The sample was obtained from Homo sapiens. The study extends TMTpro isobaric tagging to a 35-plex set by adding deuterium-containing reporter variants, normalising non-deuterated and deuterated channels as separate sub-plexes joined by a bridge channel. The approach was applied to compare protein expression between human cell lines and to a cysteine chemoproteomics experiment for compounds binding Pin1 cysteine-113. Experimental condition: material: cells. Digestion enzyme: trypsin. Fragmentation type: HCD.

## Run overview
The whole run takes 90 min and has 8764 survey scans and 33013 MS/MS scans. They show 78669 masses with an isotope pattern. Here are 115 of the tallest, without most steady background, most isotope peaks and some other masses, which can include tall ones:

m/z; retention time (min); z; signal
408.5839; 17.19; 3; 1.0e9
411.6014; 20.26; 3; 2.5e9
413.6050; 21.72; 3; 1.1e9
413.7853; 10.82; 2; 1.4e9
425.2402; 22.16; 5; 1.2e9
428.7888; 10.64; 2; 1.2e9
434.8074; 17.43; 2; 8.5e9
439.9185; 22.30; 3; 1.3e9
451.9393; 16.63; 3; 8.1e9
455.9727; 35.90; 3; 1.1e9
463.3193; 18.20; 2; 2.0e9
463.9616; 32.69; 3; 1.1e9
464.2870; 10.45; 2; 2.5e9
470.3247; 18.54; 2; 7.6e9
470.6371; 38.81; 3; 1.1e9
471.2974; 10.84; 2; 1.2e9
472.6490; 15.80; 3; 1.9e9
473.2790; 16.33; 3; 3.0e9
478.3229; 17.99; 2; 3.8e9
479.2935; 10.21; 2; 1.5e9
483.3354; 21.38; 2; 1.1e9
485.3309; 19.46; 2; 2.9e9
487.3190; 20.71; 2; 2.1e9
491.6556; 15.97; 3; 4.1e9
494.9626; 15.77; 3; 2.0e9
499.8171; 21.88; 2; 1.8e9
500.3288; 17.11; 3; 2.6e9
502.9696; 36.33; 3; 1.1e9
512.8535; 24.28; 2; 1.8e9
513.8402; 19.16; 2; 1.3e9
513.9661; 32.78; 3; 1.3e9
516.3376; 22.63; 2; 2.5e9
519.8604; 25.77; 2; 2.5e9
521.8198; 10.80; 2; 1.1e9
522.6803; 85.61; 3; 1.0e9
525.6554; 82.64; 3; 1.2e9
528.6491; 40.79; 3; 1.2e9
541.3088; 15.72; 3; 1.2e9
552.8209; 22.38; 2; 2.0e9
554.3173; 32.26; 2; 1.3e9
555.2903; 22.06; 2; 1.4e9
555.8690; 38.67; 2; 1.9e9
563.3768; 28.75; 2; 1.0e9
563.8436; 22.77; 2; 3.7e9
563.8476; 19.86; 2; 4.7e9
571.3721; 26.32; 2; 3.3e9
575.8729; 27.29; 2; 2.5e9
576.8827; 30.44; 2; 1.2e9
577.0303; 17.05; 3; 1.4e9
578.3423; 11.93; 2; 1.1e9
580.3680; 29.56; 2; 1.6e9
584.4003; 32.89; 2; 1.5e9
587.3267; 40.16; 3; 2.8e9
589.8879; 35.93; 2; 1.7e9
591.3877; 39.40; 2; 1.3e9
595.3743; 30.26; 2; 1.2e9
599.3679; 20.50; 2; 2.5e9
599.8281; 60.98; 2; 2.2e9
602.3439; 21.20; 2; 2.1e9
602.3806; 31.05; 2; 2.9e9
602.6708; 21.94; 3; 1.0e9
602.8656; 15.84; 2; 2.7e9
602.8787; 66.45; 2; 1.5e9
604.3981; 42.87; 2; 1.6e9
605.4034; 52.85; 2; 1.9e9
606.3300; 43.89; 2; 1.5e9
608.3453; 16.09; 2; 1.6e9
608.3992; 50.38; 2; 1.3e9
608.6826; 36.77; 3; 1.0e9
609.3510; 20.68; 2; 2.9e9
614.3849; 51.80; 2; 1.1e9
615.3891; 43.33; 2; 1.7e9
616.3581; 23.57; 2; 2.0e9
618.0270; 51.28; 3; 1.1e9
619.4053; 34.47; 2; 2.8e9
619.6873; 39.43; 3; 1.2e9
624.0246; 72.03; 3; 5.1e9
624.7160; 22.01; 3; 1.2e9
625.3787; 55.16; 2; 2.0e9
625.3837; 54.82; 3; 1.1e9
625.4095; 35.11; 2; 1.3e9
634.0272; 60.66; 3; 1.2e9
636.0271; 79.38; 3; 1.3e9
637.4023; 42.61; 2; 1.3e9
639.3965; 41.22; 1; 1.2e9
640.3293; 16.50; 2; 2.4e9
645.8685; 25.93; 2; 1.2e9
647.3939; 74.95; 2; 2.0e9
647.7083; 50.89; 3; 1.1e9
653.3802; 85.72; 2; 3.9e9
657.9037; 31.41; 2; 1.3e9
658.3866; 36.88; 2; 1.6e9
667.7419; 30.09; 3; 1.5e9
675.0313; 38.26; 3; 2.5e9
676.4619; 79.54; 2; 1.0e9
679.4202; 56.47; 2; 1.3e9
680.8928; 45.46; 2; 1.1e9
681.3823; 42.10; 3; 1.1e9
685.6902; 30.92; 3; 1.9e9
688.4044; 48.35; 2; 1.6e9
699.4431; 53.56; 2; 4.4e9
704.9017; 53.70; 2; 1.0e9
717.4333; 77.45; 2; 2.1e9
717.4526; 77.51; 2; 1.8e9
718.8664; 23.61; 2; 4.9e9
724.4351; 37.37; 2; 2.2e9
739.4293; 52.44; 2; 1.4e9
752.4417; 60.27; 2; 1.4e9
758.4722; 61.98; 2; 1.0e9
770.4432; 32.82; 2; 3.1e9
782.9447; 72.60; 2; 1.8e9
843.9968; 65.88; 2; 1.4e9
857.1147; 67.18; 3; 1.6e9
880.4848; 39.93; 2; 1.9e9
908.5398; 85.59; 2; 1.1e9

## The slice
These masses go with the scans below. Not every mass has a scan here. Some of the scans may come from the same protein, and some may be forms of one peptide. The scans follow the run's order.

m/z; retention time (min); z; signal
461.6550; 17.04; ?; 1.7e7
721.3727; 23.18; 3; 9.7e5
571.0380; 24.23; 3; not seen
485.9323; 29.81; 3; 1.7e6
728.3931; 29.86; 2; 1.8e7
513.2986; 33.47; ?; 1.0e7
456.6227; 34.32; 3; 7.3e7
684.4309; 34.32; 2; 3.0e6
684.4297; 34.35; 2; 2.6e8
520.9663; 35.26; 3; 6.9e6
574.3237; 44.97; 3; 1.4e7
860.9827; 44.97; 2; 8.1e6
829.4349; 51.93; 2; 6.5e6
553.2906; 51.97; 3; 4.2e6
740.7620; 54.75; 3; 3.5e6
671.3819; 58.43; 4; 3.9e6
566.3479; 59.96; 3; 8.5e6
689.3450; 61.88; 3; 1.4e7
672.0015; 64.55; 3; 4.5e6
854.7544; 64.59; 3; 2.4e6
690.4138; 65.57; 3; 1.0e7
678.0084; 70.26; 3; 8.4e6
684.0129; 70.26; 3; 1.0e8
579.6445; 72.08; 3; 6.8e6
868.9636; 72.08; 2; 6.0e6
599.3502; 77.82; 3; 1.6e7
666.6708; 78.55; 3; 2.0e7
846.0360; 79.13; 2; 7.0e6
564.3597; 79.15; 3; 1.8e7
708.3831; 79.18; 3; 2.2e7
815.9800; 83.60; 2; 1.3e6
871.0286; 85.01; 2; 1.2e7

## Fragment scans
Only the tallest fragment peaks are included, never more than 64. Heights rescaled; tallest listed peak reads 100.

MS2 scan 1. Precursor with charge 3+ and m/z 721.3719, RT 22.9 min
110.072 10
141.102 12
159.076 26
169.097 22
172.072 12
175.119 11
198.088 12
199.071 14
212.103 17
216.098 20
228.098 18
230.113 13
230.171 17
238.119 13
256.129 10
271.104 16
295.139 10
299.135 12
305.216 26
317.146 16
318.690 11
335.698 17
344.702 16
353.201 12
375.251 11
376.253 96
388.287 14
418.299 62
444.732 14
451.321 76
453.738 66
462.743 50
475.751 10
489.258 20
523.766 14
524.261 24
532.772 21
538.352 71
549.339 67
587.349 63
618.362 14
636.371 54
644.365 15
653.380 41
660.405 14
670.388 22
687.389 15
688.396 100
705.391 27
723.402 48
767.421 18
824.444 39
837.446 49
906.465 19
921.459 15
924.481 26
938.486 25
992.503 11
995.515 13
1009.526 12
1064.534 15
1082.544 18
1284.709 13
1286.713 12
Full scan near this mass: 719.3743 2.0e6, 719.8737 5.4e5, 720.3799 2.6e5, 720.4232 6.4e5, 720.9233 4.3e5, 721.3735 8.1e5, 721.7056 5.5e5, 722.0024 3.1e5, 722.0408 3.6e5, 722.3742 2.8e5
Explained peaks:
| m/z | ion |
|---|---|
| 159.076 | int(SA) |
| 172.072 | int(NG) |
| 212.103 | int(ASA-H2O) |
| 230.113 | int(ASA) |
| 305.216 | intact tag |
| 317.146 | int(SASA) |
| 418.299 | b1+ |
| 451.321 | y1+ |
| 538.352 | y2+ |
| 549.339 | b2+ |
| 618.362 | b3-H2O+ |
| 636.371 | b3+ |
| 653.380 | y3+ |
| 705.391 | b4-H2O+ |
| 723.402 | b4+ |
| 767.421 | y4+ |
| 824.444 | y5+ |
| 837.446 | b5+ |
| 906.465 | b6-H2O+ |
| 921.459 | y6-NH3+ |
| 924.481 | b6+ |
| 938.486 | y6+ |
| 992.503 | y7-NH3+ |
| 995.515 | b7+ |
| 1009.526 | y7+ |
| 1064.534 | b8-H2O+ |
| 1082.544 | b8+ |
Assignment: (+304.21)-IMSSNSASAANGNDSK(+304.21), probability 99%

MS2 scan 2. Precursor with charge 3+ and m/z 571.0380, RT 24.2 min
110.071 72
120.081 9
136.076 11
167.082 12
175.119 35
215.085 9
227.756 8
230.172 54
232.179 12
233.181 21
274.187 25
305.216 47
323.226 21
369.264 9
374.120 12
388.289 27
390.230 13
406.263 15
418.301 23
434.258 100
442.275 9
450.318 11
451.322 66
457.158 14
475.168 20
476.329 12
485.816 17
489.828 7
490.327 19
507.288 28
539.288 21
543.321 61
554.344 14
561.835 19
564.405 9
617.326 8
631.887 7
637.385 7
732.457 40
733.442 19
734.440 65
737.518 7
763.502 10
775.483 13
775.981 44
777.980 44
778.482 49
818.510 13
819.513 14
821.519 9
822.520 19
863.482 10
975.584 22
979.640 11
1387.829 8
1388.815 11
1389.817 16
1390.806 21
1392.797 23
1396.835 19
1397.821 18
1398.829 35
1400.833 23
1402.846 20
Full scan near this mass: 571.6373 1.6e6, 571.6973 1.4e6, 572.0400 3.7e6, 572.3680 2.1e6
Explained peaks: no ion series assigned
Assignment: no confident match

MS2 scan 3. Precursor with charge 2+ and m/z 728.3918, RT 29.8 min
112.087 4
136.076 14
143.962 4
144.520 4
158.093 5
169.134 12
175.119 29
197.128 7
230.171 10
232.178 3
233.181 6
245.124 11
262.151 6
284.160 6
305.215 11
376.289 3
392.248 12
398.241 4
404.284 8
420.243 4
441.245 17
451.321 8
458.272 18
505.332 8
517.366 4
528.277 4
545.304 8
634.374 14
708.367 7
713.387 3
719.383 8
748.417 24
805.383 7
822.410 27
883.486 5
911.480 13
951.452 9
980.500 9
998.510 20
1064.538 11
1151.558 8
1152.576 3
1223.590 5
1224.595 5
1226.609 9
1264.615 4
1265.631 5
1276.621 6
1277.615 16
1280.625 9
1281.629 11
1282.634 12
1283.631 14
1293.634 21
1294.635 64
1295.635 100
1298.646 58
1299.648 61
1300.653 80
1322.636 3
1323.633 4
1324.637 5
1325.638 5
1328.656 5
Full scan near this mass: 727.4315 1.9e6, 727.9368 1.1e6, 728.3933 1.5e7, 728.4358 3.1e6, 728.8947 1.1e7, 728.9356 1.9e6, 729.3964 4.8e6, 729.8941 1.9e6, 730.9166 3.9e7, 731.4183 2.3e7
Explained peaks:
| m/z | ion |
|---|---|
| 112.087 | immonium R-NH3 |
| 136.076 | immonium Y |
| 158.093 | y1-NH3+ |
| 175.119 | y1+ |
| 245.124 | y2-NH3+ |
| 262.151 | y2+ |
| 284.160 | int(SPV) |
| 305.215 | intact tag |
| 392.248 | b1+ |
| 441.245 | y4-NH3+ |
| 458.272 | y4+ |
| 505.332 | b2+ |
| 528.277 | y5-NH3+ |
| 545.304 | y5+ |
| 634.374 | b3+ |
| 708.367 | y6+ |
| 719.383 | p-H2O++ |
| 748.417 | b4+ |
| 805.383 | y7-NH3+ |
| 822.410 | y7+ |
| 883.486 | a5+ |
| 911.480 | b5+ |
| 951.452 | y8+ |
| 980.500 | b6-H2O+ |
| 998.510 | b6+ |
| 1064.538 | y9+ |
Assignment: (+304.21)-SLENYSPVSR, probability 99%

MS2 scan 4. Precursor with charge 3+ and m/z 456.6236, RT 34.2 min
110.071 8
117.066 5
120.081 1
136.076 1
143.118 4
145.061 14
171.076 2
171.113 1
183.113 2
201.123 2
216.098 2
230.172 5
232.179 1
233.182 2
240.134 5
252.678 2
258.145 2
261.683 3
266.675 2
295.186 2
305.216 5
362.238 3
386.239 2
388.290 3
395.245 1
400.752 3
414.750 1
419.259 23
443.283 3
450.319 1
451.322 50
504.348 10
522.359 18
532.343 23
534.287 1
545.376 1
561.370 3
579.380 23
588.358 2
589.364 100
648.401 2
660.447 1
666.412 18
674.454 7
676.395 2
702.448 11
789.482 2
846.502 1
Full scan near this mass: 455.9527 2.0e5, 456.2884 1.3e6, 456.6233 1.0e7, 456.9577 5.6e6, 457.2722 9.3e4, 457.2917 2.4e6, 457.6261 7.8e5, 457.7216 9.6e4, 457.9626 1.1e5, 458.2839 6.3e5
Explained peaks:
| m/z | ion |
|---|---|
| 117.066 | int(SG-CO) |
| 143.118 | int(GL-CO) |
| 145.061 | int(SG) |
| 171.113 | int(GL) |
| 183.113 | int(LS-H2O) |
| 201.123 | int(LS) |
| 216.098 | int(SGA) |
| 240.134 | int(GLS-H2O) |
| 258.145 | int(GLS) |
| 261.683 | y2++ |
| 305.216 | intact tag |
| 362.238 | b1+ |
| 419.259 | b2+ |
| 451.322 | y1+ |
| 504.348 | a3+ |
| 522.359 | y2+ |
| 532.343 | b3+ |
| 561.370 | y3-H2O+ |
| 579.380 | y3+ |
| 589.364 | b4+ |
| 648.401 | y4-H2O+ |
| 666.412 | y4+ |
| 674.454 | a5+ |
| 702.448 | b5+ |
| 789.482 | b6+ |
| 846.502 | b7+ |
Assignment: (+304.21)-GGLGLSGAK(+304.21), probability 99%

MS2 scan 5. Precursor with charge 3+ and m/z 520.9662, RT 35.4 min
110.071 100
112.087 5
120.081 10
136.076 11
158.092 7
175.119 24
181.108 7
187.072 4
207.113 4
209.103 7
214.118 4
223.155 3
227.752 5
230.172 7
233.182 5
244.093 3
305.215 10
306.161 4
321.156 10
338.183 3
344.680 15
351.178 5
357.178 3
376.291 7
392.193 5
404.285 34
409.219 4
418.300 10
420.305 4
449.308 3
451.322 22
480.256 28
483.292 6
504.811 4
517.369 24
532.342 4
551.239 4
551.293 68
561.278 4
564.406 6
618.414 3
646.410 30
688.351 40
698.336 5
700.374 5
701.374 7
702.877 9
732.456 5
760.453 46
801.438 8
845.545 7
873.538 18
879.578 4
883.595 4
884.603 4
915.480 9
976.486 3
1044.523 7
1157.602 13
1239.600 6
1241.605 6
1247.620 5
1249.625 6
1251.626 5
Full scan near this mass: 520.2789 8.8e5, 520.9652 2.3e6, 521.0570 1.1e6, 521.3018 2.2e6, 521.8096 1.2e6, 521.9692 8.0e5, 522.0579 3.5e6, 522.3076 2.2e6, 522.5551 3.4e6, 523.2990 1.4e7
Explained peaks:
| m/z | ion |
|---|---|
| 110.071 | immonium H |
| 112.087 | immonium R-NH3 |
| 136.076 | immonium Y |
| 158.092 | y1-NH3+ |
| 175.119 | y1+ |
| 181.108 | int(HA-CO) |
| 209.103 | int(HA) |
| 214.118 | int(AAA) |
| 244.093 | int(EN) |
| 305.215 | intact tag |
| 321.156 | y2-NH3+ |
| 338.183 | y2+ |
| 344.680 | y6++ |
| 351.178 | int(HAAA) |
| 357.178 | int(IEN) |
| 376.291 | a1+ |
| 392.193 | y3-NH3+ |
| 404.285 | b1+ |
| 409.219 | y3+ |
| 480.256 | y4+ |
| 517.369 | b2+ |
| 551.293 | y5+ |
| 618.414 | a3+ |
| 646.410 | b3+ |
| 688.351 | y6+ |
| 732.456 | a4+ |
| 760.453 | b4+ |
| 801.438 | y7+ |
| 845.545 | a5+ |
| 873.538 | b5+ |
| 915.480 | y8+ |
| 1044.523 | y9+ |
| 1157.602 | y10+ |
Assignment: (+304.21)-VIENLHAAAYR, probability 99%

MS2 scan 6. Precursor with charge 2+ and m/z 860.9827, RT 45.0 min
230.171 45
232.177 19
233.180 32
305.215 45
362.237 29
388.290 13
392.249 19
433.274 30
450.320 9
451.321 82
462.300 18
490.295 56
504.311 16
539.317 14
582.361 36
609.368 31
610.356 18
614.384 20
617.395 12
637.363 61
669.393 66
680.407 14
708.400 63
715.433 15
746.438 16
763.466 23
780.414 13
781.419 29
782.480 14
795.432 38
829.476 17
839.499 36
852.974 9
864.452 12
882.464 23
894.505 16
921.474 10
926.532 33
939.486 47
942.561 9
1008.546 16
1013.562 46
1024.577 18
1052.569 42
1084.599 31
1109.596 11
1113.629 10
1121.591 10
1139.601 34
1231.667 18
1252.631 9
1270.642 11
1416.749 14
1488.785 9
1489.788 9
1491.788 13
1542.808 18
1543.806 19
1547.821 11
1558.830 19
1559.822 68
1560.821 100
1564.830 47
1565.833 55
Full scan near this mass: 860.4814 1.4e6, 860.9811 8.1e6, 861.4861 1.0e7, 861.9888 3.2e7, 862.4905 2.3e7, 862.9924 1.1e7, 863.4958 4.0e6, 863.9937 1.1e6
Explained peaks:
| m/z | ion |
|---|---|
| 305.215 | intact tag |
| 362.237 | b1+ |
| 451.321 | y1+ |
| 462.300 | a2+ |
| 490.295 | b2+ |
| 582.361 | y2+ |
| 609.368 | a3+ |
| 637.363 | b3+ |
| 669.393 | y3+ |
| 680.407 | a4+ |
| 708.400 | b4+ |
| 782.480 | y4+ |
| 795.432 | b5+ |
| 839.499 | y5+ |
| 864.452 | b6-H2O+ |
| 882.464 | b6+ |
| 921.474 | b7-H2O+ |
| 926.532 | y6+ |
| 939.486 | b7+ |
| 1013.562 | y7+ |
| 1024.577 | a8+ |
| 1052.569 | b8+ |
| 1084.599 | y8+ |
| 1121.591 | b9-H2O+ |
| 1139.601 | b9+ |
| 1231.667 | y9+ |
| 1252.631 | b10-H2O+ |
| 1270.642 | b10+ |
Assignment: (+304.21)-GQFASSGLSMK(+304.21), probability 99%

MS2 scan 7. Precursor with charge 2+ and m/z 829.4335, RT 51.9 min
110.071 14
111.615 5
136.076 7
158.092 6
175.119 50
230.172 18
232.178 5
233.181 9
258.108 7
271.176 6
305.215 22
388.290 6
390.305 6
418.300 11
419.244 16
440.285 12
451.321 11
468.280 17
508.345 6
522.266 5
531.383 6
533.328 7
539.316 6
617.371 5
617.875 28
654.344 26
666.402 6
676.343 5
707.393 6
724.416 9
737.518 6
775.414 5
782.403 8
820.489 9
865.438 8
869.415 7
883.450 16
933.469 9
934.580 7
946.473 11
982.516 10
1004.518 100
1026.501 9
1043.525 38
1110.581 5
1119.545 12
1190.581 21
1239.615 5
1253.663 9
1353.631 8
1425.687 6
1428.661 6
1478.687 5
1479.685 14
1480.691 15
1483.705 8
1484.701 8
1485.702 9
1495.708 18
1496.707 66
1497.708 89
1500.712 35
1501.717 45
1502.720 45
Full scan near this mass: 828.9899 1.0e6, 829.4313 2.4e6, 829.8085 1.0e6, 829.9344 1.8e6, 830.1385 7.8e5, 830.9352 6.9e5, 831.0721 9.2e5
Explained peaks:
| m/z | ion |
|---|---|
| 136.076 | immonium Y |
| 158.092 | y1-NH3+ |
| 175.119 | y1+ |
| 258.108 | int(ADA) |
| 271.176 | y2-NH3+ |
| 305.215 | intact tag |
| 419.244 | y3+ |
| 440.285 | a1+ |
| 468.280 | b1+ |
| 539.316 | b2+ |
| 654.344 | b3+ |
| 676.343 | y5+ |
| 775.414 | y6+ |
| 782.403 | b5+ |
| 865.438 | b6-H2O+ |
| 883.450 | b6+ |
| 933.469 | y8+ |
| 982.516 | b7+ |
| 1004.518 | y9+ |
| 1110.581 | b8+ |
| 1119.545 | y10+ |
| 1190.581 | y11+ |
| 1239.615 | b9+ |
| 1353.631 | b10-NH3+ |
Assignment: (+304.21)-YADAGTVQEMLR, probability 99%

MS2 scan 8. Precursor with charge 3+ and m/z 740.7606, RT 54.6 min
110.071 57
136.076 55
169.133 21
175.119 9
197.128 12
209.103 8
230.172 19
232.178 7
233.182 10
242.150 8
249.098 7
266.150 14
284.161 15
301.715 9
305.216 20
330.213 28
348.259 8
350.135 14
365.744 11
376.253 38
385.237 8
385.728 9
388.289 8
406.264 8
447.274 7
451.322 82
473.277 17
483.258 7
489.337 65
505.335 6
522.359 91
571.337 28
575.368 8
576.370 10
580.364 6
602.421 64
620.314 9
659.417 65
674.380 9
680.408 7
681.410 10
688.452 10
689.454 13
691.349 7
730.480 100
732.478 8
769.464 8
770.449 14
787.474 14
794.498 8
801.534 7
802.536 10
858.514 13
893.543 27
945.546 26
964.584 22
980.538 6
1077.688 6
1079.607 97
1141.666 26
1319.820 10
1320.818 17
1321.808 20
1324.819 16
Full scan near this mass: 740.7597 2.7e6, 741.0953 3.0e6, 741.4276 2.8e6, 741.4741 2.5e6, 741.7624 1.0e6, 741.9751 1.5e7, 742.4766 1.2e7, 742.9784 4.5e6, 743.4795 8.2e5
Explained peaks:
| m/z | ion |
|---|---|
| 110.071 | immonium H |
| 136.076 | immonium Y |
| 169.133 | int(PV-CO) |
| 197.128 | int(PV) |
| 209.103 | int(HA) |
| 242.150 | int(LQ) |
| 266.150 | int(PVS-H2O) |
| 284.161 | int(PVS) |
| 305.216 | intact tag |
| 330.213 | y3++ |
| 348.259 | a1+ |
| 350.135 | int(YAD) |
| 376.253 | b1+ |
| 385.728 | y4-NH3++ |
| 451.322 | y1+ |
| 473.277 | y6++ |
| 483.258 | int(PVSAQ) |
| 489.337 | b2+ |
| 505.335 | y2-NH3+ |
| 522.359 | y2+ |
| 571.337 | y8++ |
| 602.421 | b3+ |
| 620.314 | int(PVSAQH) |
| 659.417 | y3+ |
| 730.480 | b4+ |
| 769.464 | y4-H2O+ |
| 770.449 | y4-NH3+ |
| 787.474 | y4+ |
| 858.514 | y5+ |
| 893.543 | b5+ |
| 945.546 | y6+ |
| 964.584 | b6+ |
| 1079.607 | b7+ |
| 1141.666 | y8+ |
Assignment: (+304.21)-ALLQYADPVSAQHAK(+304.21), probability 99%

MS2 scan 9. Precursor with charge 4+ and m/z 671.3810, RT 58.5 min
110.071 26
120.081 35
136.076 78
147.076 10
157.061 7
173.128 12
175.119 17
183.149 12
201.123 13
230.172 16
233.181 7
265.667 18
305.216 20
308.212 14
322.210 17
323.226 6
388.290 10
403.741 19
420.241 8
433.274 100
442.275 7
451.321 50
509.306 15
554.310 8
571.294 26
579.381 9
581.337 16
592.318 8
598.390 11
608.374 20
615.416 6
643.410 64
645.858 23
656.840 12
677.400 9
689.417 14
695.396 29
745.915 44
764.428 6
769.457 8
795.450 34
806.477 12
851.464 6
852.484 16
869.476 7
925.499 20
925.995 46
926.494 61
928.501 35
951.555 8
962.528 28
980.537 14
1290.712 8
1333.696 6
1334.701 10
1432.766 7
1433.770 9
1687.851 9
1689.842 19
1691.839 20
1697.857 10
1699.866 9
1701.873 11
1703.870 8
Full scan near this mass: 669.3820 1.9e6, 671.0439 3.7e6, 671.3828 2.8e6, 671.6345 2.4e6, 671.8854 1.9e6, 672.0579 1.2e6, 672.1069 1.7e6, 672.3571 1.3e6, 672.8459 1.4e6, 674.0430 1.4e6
Explained peaks:
| m/z | ion |
|---|---|
| 136.076 | immonium Y |
| 173.128 | int(SI-CO) |
| 175.119 | y1+ |
| 201.123 | int(SI) |
| 305.216 | intact tag |
| 433.274 | b1+ |
| 571.294 | y5+ |
| 581.337 | y8++ |
| 615.416 | a3+ |
| 643.410 | b3+ |
| 645.858 | y9++ |
| 695.396 | y10++ |
| 745.915 | y11++ |
| 795.450 | y12++ |
| 806.477 | b4+ |
| 962.528 | b6-H2O+ |
| 980.537 | b6+ |
| 1290.712 | y9+ |
Assignment: (+304.21)-QPLYSSIVTVEASK(+304.21)PNGQR, probability 99%

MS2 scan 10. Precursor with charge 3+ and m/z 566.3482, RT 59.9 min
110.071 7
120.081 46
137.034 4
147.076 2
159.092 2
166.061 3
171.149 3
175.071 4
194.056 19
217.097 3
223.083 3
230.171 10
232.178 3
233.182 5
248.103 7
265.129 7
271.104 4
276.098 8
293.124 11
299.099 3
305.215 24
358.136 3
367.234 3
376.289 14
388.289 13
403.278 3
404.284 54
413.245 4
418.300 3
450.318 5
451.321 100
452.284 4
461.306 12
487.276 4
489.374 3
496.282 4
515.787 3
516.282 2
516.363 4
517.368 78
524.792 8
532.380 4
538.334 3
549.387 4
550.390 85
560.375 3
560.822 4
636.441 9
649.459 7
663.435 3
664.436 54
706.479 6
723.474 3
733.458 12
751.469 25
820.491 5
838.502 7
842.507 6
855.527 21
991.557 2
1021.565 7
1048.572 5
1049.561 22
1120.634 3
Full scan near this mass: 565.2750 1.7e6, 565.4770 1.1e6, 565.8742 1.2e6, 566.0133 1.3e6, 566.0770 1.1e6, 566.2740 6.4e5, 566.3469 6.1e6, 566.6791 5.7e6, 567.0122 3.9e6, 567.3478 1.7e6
Explained peaks: no ion series assigned
Assignment: no reliable match

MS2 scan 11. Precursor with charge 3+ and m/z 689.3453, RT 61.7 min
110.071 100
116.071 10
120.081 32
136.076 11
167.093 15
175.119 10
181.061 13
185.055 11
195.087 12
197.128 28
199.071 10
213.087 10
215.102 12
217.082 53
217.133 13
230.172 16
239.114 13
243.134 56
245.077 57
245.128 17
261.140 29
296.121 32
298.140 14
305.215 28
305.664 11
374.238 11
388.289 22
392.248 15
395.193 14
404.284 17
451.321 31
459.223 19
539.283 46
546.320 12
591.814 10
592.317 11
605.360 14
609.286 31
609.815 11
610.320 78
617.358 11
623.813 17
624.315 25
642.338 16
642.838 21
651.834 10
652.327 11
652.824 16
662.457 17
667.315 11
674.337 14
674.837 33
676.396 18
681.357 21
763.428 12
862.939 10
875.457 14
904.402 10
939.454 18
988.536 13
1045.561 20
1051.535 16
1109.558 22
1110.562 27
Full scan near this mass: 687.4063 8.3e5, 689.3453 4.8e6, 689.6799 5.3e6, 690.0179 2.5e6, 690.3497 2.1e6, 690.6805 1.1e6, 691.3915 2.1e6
Explained peaks:
| m/z | ion |
|---|---|
| 110.071 | immonium H |
| 120.081 | immonium F |
| 243.134 | y2-H2O+ |
| 305.215 | intact tag |
| 392.248 | b1+ |
| 459.223 | int(PFVD) |
| 539.283 | b2+ |
| 546.320 | b3-CH4SO+ |
| 610.320 | b3+ |
| 617.358 | b4-CH4SO+ |
| 623.813 | b10++ |
| 624.315 | b10++ isotope |
| 674.337 | b11++ |
| 681.357 | b4+ |
| 875.457 | b7-CH4SO+ |
| 939.454 | b7+ |
| 988.536 | b8-CH4SO+ |
| 1045.561 | b9-CH4SO+ |
| 1109.558 | b9+ |
| 1110.562 | b9+ isotope |
Assignment: (+304.21)-SM(+15.99)AASGNLGHTPFVDEL, probability 99%

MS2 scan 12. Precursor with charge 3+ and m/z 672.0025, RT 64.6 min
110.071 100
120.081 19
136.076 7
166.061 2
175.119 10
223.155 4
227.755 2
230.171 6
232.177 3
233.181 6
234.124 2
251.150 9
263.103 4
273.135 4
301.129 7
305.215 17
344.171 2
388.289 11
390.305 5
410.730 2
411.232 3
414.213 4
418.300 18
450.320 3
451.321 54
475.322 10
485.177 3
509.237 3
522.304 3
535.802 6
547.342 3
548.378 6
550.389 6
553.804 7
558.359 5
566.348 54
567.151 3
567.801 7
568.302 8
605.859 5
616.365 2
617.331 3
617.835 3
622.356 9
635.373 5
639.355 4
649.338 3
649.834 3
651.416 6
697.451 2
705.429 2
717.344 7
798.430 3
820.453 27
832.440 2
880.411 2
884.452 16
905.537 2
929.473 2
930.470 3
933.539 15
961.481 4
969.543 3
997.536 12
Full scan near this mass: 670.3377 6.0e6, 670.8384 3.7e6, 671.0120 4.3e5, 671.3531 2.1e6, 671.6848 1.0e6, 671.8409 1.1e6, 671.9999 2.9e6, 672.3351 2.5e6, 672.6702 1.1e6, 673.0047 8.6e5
Explained peaks:
| m/z | ion |
|---|---|
| 110.071 | immonium H |
| 120.081 | immonium F |
| 136.076 | immonium Y |
| 223.155 | int(LH-CO) |
| 251.150 | int(LH) |
| 263.103 | int(FD) |
| 273.135 | int(HY-CO) |
| 301.129 | int(HY) |
| 305.215 | intact tag |
| 390.305 | a1+ |
| 414.213 | int(LHY) |
| 418.300 | b1+ |
| 451.321 | y1+ |
| 475.322 | b2+ |
| 509.237 | y5++ |
| 558.359 | b3-CH4SO+ |
| 566.348 | y2+ |
| 567.151 | int(HYC(+47.98)D) |
| 567.801 | b7++ |
| 568.302 | b7++ isotope |
| 622.356 | b3+ |
| 649.338 | b8++ |
| 649.834 | b8++ isotope |
| 705.429 | b4-CH4SO+ |
| 717.344 | y3+ |
| 820.453 | b5-CH4SO+ |
| 880.411 | y4+ |
| 884.452 | b5+ |
| 933.539 | b6-CH4SO+ |
| 969.543 | a6+ |
| 997.536 | b6+ |
Assignment: (+304.21)-LGM(+15.99)FDLHYC(+47.98)DK(+304.21), probability 90%

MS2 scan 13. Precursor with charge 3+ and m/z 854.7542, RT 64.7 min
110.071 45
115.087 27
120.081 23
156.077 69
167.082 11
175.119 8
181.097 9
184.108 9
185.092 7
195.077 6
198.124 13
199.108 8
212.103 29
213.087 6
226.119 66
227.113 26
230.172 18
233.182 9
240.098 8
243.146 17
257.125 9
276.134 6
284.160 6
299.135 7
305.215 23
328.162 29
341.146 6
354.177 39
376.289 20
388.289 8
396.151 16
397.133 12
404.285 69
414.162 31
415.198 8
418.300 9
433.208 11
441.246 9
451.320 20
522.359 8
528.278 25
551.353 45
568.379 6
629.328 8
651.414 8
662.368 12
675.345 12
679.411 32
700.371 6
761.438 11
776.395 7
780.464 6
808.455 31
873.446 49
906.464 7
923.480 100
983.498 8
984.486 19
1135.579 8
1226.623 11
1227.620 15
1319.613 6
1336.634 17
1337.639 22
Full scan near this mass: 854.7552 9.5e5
Explained peaks:
| m/z | ion |
|---|---|
| 110.071 | immonium H |
| 120.081 | immonium F |
| 156.077 | y1+ |
| 181.097 | int(PT-H2O) |
| 184.108 | int(PN-CO) |
| 185.092 | int(DP-CO) |
| 198.124 | int(PQ-CO) |
| 199.108 | int(PT) |
| 212.103 | int(PN) |
| 213.087 | int(DP) |
| 226.119 | int(PQ) |
| 227.113 | y2+ |
| 257.125 | int(QQ) |
| 276.134 | int(FQ) |
| 299.135 | int(PNS) |
| 305.215 | intact tag |
| 328.162 | y3+ |
| 341.146 | int(DPQ) |
| 354.177 | int(PQQ) |
| 376.289 | a1+ |
| 404.285 | b1+ |
| 414.162 | int(DPNS) |
| 433.208 | int(PTFS) |
| 441.246 | y4+ |
| 528.278 | y5+ |
| 551.353 | b2+ |
| 651.414 | a3+ |
| 675.345 | y6+ |
| 679.411 | b3+ |
| 776.395 | y7+ |
| 780.464 | a4+ |
| 808.455 | b4+ |
| 873.446 | y8+ |
| 923.480 | b5+ |
| 983.498 | y9-H2O+ |
| 984.486 | y9-NH3+ |
| 1226.623 | y11+ |
| 1227.620 | y11+ isotope |
| 1319.613 | b9-NH3+ |
| 1336.634 | b9+ |
| 1337.639 | b9+ isotope |
Assignment: (+304.21)-VFQEDPNSDPQQPTFSLTAH, probability 99%

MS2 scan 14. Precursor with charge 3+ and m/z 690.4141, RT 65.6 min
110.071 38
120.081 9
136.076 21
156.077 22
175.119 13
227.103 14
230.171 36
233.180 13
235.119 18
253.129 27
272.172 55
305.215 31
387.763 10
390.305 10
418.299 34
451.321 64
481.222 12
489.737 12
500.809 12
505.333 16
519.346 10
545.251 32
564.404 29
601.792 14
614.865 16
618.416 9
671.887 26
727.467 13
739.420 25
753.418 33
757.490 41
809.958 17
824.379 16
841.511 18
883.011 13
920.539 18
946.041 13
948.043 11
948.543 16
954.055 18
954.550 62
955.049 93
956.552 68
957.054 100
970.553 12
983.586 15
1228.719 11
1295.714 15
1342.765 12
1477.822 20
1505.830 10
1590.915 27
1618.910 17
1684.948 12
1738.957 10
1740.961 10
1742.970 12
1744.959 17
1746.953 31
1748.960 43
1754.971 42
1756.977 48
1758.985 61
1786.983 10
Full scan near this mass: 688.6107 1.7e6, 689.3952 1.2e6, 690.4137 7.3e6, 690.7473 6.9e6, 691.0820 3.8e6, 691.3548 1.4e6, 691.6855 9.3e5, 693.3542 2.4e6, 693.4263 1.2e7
Explained peaks:
| m/z | ion |
|---|---|
| 136.076 | immonium Y |
| 305.215 | intact tag |
| 387.763 | b4++ |
| 390.305 | a1+ |
| 418.299 | b1+ |
| 451.321 | y1+ |
| 500.809 | b6++ |
| 505.333 | b2+ |
| 564.404 | y2+ |
| 614.865 | b8++ |
| 618.416 | b3+ |
| 671.887 | b9++ |
| 727.467 | y3+ |
| 753.418 | b10++ |
| 757.490 | b4-NH3+ |
| 809.958 | b11++ |
| 841.511 | y4+ |
| 970.553 | y5+ |
| 983.586 | b6-NH3+ |
| 1228.719 | b8+ |
| 1295.714 | y8+ |
| 1342.765 | b9+ |
| 1505.830 | b10+ |
| 1590.915 | a11+ |
| 1618.910 | b11+ |
Assignment: (+304.21)-ISLRPEVENYLK(+304.21), probability 99%

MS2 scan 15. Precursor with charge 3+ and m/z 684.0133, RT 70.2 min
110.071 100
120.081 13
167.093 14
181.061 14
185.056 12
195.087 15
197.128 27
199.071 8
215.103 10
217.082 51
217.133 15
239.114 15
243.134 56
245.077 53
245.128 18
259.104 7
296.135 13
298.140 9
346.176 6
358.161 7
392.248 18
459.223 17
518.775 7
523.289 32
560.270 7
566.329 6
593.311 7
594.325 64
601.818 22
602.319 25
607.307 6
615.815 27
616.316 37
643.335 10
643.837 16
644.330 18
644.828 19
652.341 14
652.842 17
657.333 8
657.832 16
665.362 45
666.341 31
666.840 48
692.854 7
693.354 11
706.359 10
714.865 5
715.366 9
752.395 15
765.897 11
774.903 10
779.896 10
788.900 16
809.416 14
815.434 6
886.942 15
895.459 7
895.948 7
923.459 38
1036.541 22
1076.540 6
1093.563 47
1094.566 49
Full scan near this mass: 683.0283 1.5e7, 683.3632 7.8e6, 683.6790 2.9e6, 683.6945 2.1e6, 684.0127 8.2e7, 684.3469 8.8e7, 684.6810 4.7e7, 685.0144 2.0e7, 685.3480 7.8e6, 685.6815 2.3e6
Relative to scan 11, this peptide measures about 16.00 Da lighter. Recurring here: that scan's b1+. Moved by the same mass: that scan's b2+ to 523.289, b3+ to 594.325, b4+ to 665.362, b7+ to 923.459, b9+ to 1093.563.
Explained peaks:
| m/z | ion |
|---|---|
| 110.071 | immonium H |
| 120.081 | immonium F |
| 167.093 | int(GH-CO) |
| 195.087 | int(GH) |
| 215.103 | int(VD) |
| 217.082 | int(DE-CO) |
| 217.133 | int(PF-CO) |
| 239.114 | int(HT) |
| 243.134 | y2-H2O+ |
| 245.077 | int(DE) |
| 245.128 | int(PF) |
| 259.104 | int(SGN) |
| 296.135 | int(GHT) |
| 346.176 | int(TPF) |
| 358.161 | y3-H2O+ |
| 392.248 | b1+ |
| 459.223 | int(PFVD) |
| 523.289 | b2+ |
| 566.329 | a3+ |
| 594.325 | b3+ |
| 607.307 | b10-NH3++ |
| 615.815 | b10++ |
| 616.316 | b10++ isotope |
| 657.333 | b11-H2O++ |
| 657.832 | b11-NH3++ |
| 665.362 | b4+ |
| 666.341 | b11++ |
| 666.840 | b11++ isotope |
| 706.359 | b12-NH3++ |
| 714.865 | b12++ |
| 715.366 | b12++ isotope |
| 752.395 | b5+ |
| 809.416 | b6+ |
| 886.942 | b15-NH3++ |
| 895.459 | a7+ |
| 923.459 | b7+ |
| 1036.541 | b8+ |
| 1076.540 | b9-NH3+ |
| 1093.563 | b9+ |
| 1094.566 | b9+ isotope |
Assignment: (+304.21)-SMAASGNLGHTPFVDEL, probability 99%

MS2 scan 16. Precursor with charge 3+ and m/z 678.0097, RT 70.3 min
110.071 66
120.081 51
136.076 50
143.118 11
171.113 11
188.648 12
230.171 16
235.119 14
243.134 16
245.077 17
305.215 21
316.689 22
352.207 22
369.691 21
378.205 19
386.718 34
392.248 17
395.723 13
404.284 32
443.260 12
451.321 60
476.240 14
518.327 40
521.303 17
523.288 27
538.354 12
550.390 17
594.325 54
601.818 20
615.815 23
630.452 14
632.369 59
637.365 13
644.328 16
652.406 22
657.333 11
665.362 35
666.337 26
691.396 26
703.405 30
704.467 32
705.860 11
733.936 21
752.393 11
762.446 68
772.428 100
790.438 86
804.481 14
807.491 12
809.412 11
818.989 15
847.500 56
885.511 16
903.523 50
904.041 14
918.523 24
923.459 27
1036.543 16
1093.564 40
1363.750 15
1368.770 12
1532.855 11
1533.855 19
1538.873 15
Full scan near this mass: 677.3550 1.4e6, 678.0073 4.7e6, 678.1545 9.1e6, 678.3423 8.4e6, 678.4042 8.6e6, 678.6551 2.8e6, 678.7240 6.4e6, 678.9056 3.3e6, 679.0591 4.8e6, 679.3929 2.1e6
Compared with scan 15, this peptide measures about 18.01 Da lighter. The peaks in common include scan 15's b3+, b4+, b5+, b6+, b7+, b8+, b9+ and b10++. Shifted by that mass, divided by the ion's charge: scan 15's b11++ to 657.333, b12++ to 705.860.
Explained peaks:
| m/z | ion |
|---|---|
| 110.071 | immonium H |
| 120.081 | immonium F |
| 243.134 | y2-H2O+ |
| 305.215 | intact tag |
| 392.248 | b1+ |
| 523.288 | b2+ |
| 594.325 | b3+ |
| 615.815 | b10++ |
| 637.365 | a4+ |
| 657.333 | b11++ |
| 665.362 | b4+ |
| 705.860 | b12++ |
| 752.393 | b5+ |
| 809.412 | b6+ |
| 923.459 | b7+ |
| 1036.543 | b8+ |
| 1093.564 | b9+ |
Assignment: (+304.21)-SMAASGNLGHT(-18.01)PFVDEL, probability 85%

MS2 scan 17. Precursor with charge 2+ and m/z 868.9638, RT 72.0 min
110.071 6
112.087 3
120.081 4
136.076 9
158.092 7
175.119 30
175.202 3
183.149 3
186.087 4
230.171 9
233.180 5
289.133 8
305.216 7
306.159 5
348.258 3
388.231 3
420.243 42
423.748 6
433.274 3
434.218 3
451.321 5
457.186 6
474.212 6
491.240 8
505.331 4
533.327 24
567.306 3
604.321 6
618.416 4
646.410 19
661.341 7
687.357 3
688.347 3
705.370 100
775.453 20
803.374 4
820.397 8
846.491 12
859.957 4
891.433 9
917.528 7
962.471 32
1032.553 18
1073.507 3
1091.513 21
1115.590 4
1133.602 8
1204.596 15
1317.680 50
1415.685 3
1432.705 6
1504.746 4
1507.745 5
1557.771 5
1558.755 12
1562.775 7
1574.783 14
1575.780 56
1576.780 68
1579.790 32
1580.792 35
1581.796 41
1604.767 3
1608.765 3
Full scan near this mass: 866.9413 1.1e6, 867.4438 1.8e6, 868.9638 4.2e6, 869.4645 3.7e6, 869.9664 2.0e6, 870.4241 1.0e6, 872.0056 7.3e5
Explained peaks:
| m/z | ion |
|---|---|
| 112.087 | immonium R-NH3 |
| 158.092 | y1-NH3+ |
| 175.119 | y1+ |
| 186.087 | int(GQ) |
| 289.133 | y2-NH3+ |
| 305.216 | intact tag |
| 306.159 | y2+ |
| 420.243 | b1+ |
| 434.218 | y3+ |
| 474.212 | y4-NH3+ |
| 491.240 | y4+ |
| 505.331 | a2+ |
| 533.327 | b2+ |
| 604.321 | y5+ |
| 618.416 | a3+ |
| 646.410 | b3+ |
| 687.357 | y6-H2O+ |
| 688.347 | y6-NH3+ |
| 705.370 | y6+ |
| 775.453 | b4+ |
| 803.374 | y7-NH3+ |
| 820.397 | y7+ |
| 846.491 | b5+ |
| 859.957 | p-H2O++ |
| 891.433 | y8+ |
| 917.528 | b6+ |
| 962.471 | y9+ |
| 1032.553 | b7+ |
| 1073.507 | y10-H2O+ |
| 1091.513 | y10+ |
| 1115.590 | b8-H2O+ |
| 1133.602 | b8+ |
| 1204.596 | y11+ |
| 1317.680 | y12+ |
Assignment: (+304.21)-DLIEAADTIGQMR, probability 99%

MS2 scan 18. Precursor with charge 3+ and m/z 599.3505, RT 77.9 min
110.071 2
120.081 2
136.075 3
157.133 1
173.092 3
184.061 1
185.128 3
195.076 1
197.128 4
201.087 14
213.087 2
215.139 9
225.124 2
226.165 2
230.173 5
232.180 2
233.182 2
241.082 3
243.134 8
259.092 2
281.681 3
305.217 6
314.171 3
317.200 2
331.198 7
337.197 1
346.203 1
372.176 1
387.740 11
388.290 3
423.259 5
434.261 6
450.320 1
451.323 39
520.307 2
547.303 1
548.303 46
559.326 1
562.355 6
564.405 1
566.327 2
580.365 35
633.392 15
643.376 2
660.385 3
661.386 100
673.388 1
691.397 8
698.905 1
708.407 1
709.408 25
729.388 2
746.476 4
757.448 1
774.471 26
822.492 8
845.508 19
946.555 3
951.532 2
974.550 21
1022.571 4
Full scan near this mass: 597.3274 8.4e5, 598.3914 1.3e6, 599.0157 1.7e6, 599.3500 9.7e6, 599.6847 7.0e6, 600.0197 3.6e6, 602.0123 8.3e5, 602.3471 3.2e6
Explained peaks:
| m/z | ion |
|---|---|
| 157.133 | int(IA-CO) |
| 173.092 | int(AE-CO) |
| 185.128 | int(IA) |
| 201.087 | int(AE) |
| 215.139 | int(EL-CO) |
| 225.124 | int(EL-H2O) |
| 226.165 | y1++ |
| 241.082 | int(EE-H2O) |
| 243.134 | int(EL) |
| 259.092 | int(EE) |
| 281.681 | y2-H2O++ |
| 305.217 | intact tag |
| 314.171 | int(IAE) |
| 346.203 | y3-H2O++ |
| 372.176 | int(ELE) |
| 434.261 | b1+ |
| 451.323 | y1+ |
| 520.307 | a2+ |
| 548.303 | b2+ |
| 559.326 | y7-H2O++ |
| 562.355 | y2-H2O+ |
| 580.365 | y2+ |
| 633.392 | a3+ |
| 643.376 | b3-H2O+ |
| 661.386 | b3+ |
| 673.388 | y9-NH3++ |
| 691.397 | y3-H2O+ |
| 709.408 | y3+ |
| 746.476 | a4+ |
| 757.448 | b4-NH3+ |
| 774.471 | b4+ |
| 822.492 | y4+ |
| 845.508 | b5+ |
| 946.555 | a6+ |
| 951.532 | y5+ |
| 974.550 | b6+ |
| 1022.571 | y6+ |
Assignment: (+304.21)-ENLIAELEEK(+304.21), probability 99%

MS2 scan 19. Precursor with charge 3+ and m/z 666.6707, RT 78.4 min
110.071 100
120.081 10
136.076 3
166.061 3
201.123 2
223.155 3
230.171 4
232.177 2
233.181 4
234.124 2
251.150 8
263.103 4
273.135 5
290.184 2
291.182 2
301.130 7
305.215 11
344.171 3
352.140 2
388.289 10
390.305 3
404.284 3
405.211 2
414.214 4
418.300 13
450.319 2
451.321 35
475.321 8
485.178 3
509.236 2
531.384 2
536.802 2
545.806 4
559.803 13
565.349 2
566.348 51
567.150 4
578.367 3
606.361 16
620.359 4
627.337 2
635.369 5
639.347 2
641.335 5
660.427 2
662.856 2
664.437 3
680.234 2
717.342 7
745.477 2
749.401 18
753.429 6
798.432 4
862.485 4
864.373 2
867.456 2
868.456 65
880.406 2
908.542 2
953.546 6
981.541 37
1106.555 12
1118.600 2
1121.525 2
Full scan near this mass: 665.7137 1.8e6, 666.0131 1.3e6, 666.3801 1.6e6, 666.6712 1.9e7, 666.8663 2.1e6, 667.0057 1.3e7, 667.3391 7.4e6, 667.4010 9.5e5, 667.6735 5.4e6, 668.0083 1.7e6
Against scan 12, the neutral mass is about 16.00 Da lighter. Shared peaks include scan 12's b1+, b2+, y1+, y2+, y3+, y4+ and y5++. Moved by the same mass, divided by the ion's charge: scan 12's b3+ to 606.361, b5+ to 868.456, b6+ to 981.541, b7++ to 559.803, b8++ to 641.335.
Explained peaks:
| m/z | ion |
|---|---|
| 110.071 | immonium H |
| 120.081 | immonium F |
| 136.076 | immonium Y |
| 223.155 | int(LH-CO) |
| 251.150 | int(LH) |
| 263.103 | int(FD) |
| 273.135 | int(HY-CO) |
| 301.130 | int(HY) |
| 305.215 | intact tag |
| 390.305 | a1+ |
| 414.214 | int(LHY) |
| 418.300 | b1+ |
| 451.321 | y1+ |
| 475.321 | b2+ |
| 509.236 | y5++ |
| 559.803 | b7++ |
| 566.348 | y2+ |
| 567.150 | int(HYC(+47.98)D) |
| 578.367 | a3+ |
| 606.361 | b3+ |
| 641.335 | b8++ |
| 717.342 | y3+ |
| 753.429 | b4+ |
| 868.456 | b5+ |
| 880.406 | y4+ |
| 953.546 | a6+ |
| 981.541 | b6+ |
| 1118.600 | b7+ |
Assignment: (+304.21)-LGMFDLHYC(+47.98)DK(+304.21), probability 90%

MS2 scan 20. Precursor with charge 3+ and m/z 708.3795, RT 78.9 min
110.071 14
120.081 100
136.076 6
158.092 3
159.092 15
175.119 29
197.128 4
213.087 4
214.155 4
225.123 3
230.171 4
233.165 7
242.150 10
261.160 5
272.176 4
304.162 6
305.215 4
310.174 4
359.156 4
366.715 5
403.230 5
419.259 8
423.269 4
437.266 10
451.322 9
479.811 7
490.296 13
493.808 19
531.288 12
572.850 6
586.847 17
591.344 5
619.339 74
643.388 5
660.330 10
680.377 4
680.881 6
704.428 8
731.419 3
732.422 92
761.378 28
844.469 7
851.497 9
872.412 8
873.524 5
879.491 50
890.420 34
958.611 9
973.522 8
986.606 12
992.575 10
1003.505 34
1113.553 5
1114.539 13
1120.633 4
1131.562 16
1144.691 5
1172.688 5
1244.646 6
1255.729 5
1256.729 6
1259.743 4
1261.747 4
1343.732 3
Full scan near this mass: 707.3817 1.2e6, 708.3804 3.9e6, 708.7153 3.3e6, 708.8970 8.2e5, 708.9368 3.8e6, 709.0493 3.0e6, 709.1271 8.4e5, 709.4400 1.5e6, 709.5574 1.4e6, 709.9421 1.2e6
Explained peaks:
| m/z | ion |
|---|---|
| 120.081 | immonium F |
| 158.092 | y1-NH3+ |
| 175.119 | y1+ |
| 214.155 | int(LQ-CO) |
| 233.165 | int(LF-CO) |
| 242.150 | int(LQ) |
| 261.160 | int(LF) |
| 304.162 | y2+ |
| 305.215 | intact tag |
| 359.156 | int(TEQ) |
| 403.230 | y3+ |
| 419.259 | b1+ |
| 490.296 | b2+ |
| 531.288 | y4+ |
| 591.344 | a3+ |
| 619.339 | b3+ |
| 660.330 | y5+ |
| 704.428 | a4+ |
| 732.422 | b4+ |
| 761.378 | y6+ |
| 851.497 | a5+ |
| 872.412 | y7-H2O+ |
| 879.491 | b5+ |
| 890.420 | y7+ |
| 992.575 | b6+ |
| 1003.505 | y8+ |
| 1113.553 | y9-H2O+ |
| 1114.539 | y9-NH3+ |
| 1120.633 | b7+ |
| 1131.562 | y9+ |
| 1244.646 | y10+ |
Assignment: (+304.21)-NAELFLQLETEQVER, probability 99%

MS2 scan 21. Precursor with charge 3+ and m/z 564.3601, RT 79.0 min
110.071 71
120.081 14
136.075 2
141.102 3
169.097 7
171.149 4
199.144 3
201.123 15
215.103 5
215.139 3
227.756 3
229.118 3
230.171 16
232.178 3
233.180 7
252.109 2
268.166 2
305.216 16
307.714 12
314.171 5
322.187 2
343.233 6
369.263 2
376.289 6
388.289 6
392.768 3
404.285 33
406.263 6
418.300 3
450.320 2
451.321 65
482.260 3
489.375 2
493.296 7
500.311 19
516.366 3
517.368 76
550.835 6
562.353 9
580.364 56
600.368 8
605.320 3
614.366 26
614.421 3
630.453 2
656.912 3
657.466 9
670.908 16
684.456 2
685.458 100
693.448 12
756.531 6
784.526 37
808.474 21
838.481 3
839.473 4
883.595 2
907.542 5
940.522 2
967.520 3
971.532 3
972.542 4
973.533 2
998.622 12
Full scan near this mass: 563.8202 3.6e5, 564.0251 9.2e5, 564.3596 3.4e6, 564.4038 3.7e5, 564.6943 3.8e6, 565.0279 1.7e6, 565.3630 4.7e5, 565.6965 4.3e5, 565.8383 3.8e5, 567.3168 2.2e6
Explained peaks:
| m/z | ion |
|---|---|
| 141.102 | int(PA-CO) |
| 169.097 | int(PA) |
| 171.149 | int(VV-CO) |
| 199.144 | int(VV) |
| 201.123 | int(DI-CO) |
| 215.103 | int(VD) |
| 229.118 | int(DI) |
| 268.166 | int(PAV) |
| 305.216 | intact tag |
| 314.171 | int(VVD) |
| 376.289 | a1+ |
| 404.285 | b1+ |
| 451.321 | y1+ |
| 482.260 | int(PAVVD) |
| 489.375 | a2+ |
| 517.368 | b2+ |
| 562.353 | y2-H2O+ |
| 580.364 | y2+ |
| 614.421 | b3+ |
| 657.466 | a4+ |
| 685.458 | b4+ |
| 693.448 | y3+ |
| 756.531 | a5+ |
| 784.526 | b5+ |
| 808.474 | y4+ |
| 883.595 | b6+ |
| 907.542 | y5+ |
| 998.622 | b7+ |
Assignment: (+304.21)-VLPAVVDIEK(+304.21), probability 99%

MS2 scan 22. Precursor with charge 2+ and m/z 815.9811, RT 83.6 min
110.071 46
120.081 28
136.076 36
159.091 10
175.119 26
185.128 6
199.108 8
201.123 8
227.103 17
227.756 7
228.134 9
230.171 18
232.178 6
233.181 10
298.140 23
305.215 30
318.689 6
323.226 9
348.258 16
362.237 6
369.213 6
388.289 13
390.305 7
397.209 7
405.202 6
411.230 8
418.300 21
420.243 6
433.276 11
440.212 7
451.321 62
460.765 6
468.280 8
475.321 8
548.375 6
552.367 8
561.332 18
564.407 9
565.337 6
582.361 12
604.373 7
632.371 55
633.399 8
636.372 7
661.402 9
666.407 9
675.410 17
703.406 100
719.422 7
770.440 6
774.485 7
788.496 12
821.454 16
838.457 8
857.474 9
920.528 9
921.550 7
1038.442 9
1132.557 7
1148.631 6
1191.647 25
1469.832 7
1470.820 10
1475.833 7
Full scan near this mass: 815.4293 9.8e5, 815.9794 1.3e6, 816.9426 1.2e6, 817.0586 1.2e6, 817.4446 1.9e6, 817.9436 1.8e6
Explained peaks:
| m/z | ion |
|---|---|
| 159.091 | immonium W |
| 305.215 | intact tag |
| 390.305 | a1+ |
| 418.300 | b1+ |
| 451.321 | y1+ |
| 475.321 | b2+ |
| 552.367 | y2+ |
| 661.402 | b3+ |
| 770.440 | y4+ |
| 774.485 | b4+ |
| 857.474 | y5+ |
Assignment: (+304.21)-LGWLSSMTK(+304.21), probability 99%

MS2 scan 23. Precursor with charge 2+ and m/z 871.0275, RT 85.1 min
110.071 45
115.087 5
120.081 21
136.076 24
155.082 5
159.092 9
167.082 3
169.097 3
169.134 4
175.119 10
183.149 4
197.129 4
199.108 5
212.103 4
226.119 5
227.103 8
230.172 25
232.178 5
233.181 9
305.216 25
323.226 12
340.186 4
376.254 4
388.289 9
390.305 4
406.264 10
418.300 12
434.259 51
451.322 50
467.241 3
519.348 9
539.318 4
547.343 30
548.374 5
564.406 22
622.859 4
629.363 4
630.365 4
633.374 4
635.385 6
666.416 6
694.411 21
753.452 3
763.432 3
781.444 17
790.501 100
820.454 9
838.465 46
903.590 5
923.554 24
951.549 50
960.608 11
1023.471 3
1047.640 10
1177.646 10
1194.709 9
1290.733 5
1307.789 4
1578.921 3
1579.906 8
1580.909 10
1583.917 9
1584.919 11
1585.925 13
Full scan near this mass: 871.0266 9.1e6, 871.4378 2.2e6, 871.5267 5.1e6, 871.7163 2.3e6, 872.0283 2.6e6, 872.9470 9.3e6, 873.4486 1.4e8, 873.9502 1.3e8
Explained peaks:
| m/z | ion |
|---|---|
| 120.081 | immonium F |
| 199.108 | int(PE-CO) |
| 227.103 | int(PE) |
| 305.216 | intact tag |
| 340.186 | int(LPE) |
| 406.264 | a1+ |
| 434.259 | b1+ |
| 451.322 | y1+ |
| 519.348 | a2+ |
| 547.343 | b2+ |
| 564.406 | y2+ |
| 666.416 | a3+ |
| 694.411 | b3+ |
| 753.452 | a4+ |
| 763.432 | b4-H2O+ |
| 781.444 | b4+ |
| 790.501 | y4+ |
| 820.454 | b5-H2O+ |
| 838.465 | b5+ |
| 903.590 | y5+ |
| 923.554 | a6+ |
| 951.549 | b6+ |
| 960.608 | y6+ |
| 1047.640 | y7+ |
| 1177.646 | b8+ |
| 1194.709 | y8+ |
| 1290.733 | b9+ |
| 1307.789 | y9+ |
Assignment: (+304.21)-EIFSGLPELK(+304.21), probability 99%

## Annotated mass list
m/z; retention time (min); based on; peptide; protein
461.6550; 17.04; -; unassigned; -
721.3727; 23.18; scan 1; (+304.21)-IMSSNSASAANGNDSK(+304.21); PTBP1
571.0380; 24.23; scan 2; unassigned; -
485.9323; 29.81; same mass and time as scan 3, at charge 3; (+304.21)-SLENYSPVSR; UQCRC2
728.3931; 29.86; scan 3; (+304.21)-SLENYSPVSR; UQCRC2
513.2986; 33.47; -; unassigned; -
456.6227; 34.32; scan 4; (+304.21)-GGLGLSGAK(+304.21); UQCRC2
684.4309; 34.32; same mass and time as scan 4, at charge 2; (+304.21)-GGLGLSGAK(+304.21); UQCRC2
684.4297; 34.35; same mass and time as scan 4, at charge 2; (+304.21)-GGLGLSGAK(+304.21); UQCRC2
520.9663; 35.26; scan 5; (+304.21)-VIENLHAAAYR; UQCRC2
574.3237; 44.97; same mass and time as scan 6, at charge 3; (+304.21)-GQFASSGLSMK(+304.21); COG1
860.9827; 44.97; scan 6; (+304.21)-GQFASSGLSMK(+304.21); COG1
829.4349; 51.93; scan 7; (+304.21)-YADAGTVQEMLR; COG1
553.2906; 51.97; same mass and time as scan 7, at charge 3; (+304.21)-YADAGTVQEMLR; COG1
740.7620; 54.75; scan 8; (+304.21)-ALLQYADPVSAQHAK(+304.21); PTBP1
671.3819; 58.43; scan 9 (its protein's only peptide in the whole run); (+304.21)-QPLYSSIVTVEASK(+304.21)PNGQR; PCDH7 (rests on one peptide)
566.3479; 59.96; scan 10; unassigned; -
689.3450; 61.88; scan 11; (+304.21)-SM(+15.99)AASGNLGHTPFVDEL; UQCRC2
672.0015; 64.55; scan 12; (+304.21)-LGM(+15.99)FDLHYC(+47.98)DK(+304.21); SERPINA1 of Bos taurus, a contaminant
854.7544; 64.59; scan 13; (+304.21)-VFQEDPNSDPQQPTFSLTAH; CIAO1
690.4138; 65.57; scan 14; (+304.21)-ISLRPEVENYLK(+304.21); NSUN6
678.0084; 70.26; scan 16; (+304.21)-SMAASGNLGHT(-18.01)PFVDEL; UQCRC2
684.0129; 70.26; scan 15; (+304.21)-SMAASGNLGHTPFVDEL; UQCRC2
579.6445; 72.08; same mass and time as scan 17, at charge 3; (+304.21)-DLIEAADTIGQMR; COG1
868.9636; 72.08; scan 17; (+304.21)-DLIEAADTIGQMR; COG1
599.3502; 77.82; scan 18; (+304.21)-ENLIAELEEK(+304.21); SUDS3
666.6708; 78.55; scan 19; (+304.21)-LGMFDLHYC(+47.98)DK(+304.21); SERPINA1 of Bos taurus, a contaminant
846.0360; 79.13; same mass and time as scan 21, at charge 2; (+304.21)-VLPAVVDIEK(+304.21); CRYBG3
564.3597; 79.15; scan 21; (+304.21)-VLPAVVDIEK(+304.21); CRYBG3
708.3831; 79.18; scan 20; (+304.21)-NAELFLQLETEQVER; SUDS3
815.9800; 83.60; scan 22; (+304.21)-LGWLSSMTK(+304.21); COG1
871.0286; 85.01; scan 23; (+304.21)-EIFSGLPELK(+304.21); NSUN6

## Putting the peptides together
- Scans 1 and 8: 2 peptides of Polypyrimidine tract-binding protein 1 (PTBP1, P26599). These scans cover residues 30-45 and 224-238 of its 557 residues.
- Scans 3, 4, 5, 11, 15 and 16: 4 peptides of Cytochrome b-c1 complex subunit 2, mitochondrial (UQCRC2, P22695). These scans cover residues 51-60, 173-183, 242-250 and 437-453 of its 453 residues.
- Scans 6, 7, 17 and 22: 4 peptides of Conserved oligomeric Golgi complex subunit 1 (COG1, Q8WTW3). These scans cover residues 58-70, 496-506, 560-571 and 972-980 of its 980 residues.
- Scans 14 and 23: 2 peptides of tRNA (cytosine(72)-C(5))-methyltransferase NSUN6 (NSUN6, Q8TEA1). These scans cover residues 7-18 and 183-192 of its 469 residues.
- Scans 18 and 20: 2 peptides of Sin3 histone deacetylase corepressor complex component SDS3 (SUDS3, Q9H7L9). These scans cover residues 112-126 and 148-157 of its 328 residues.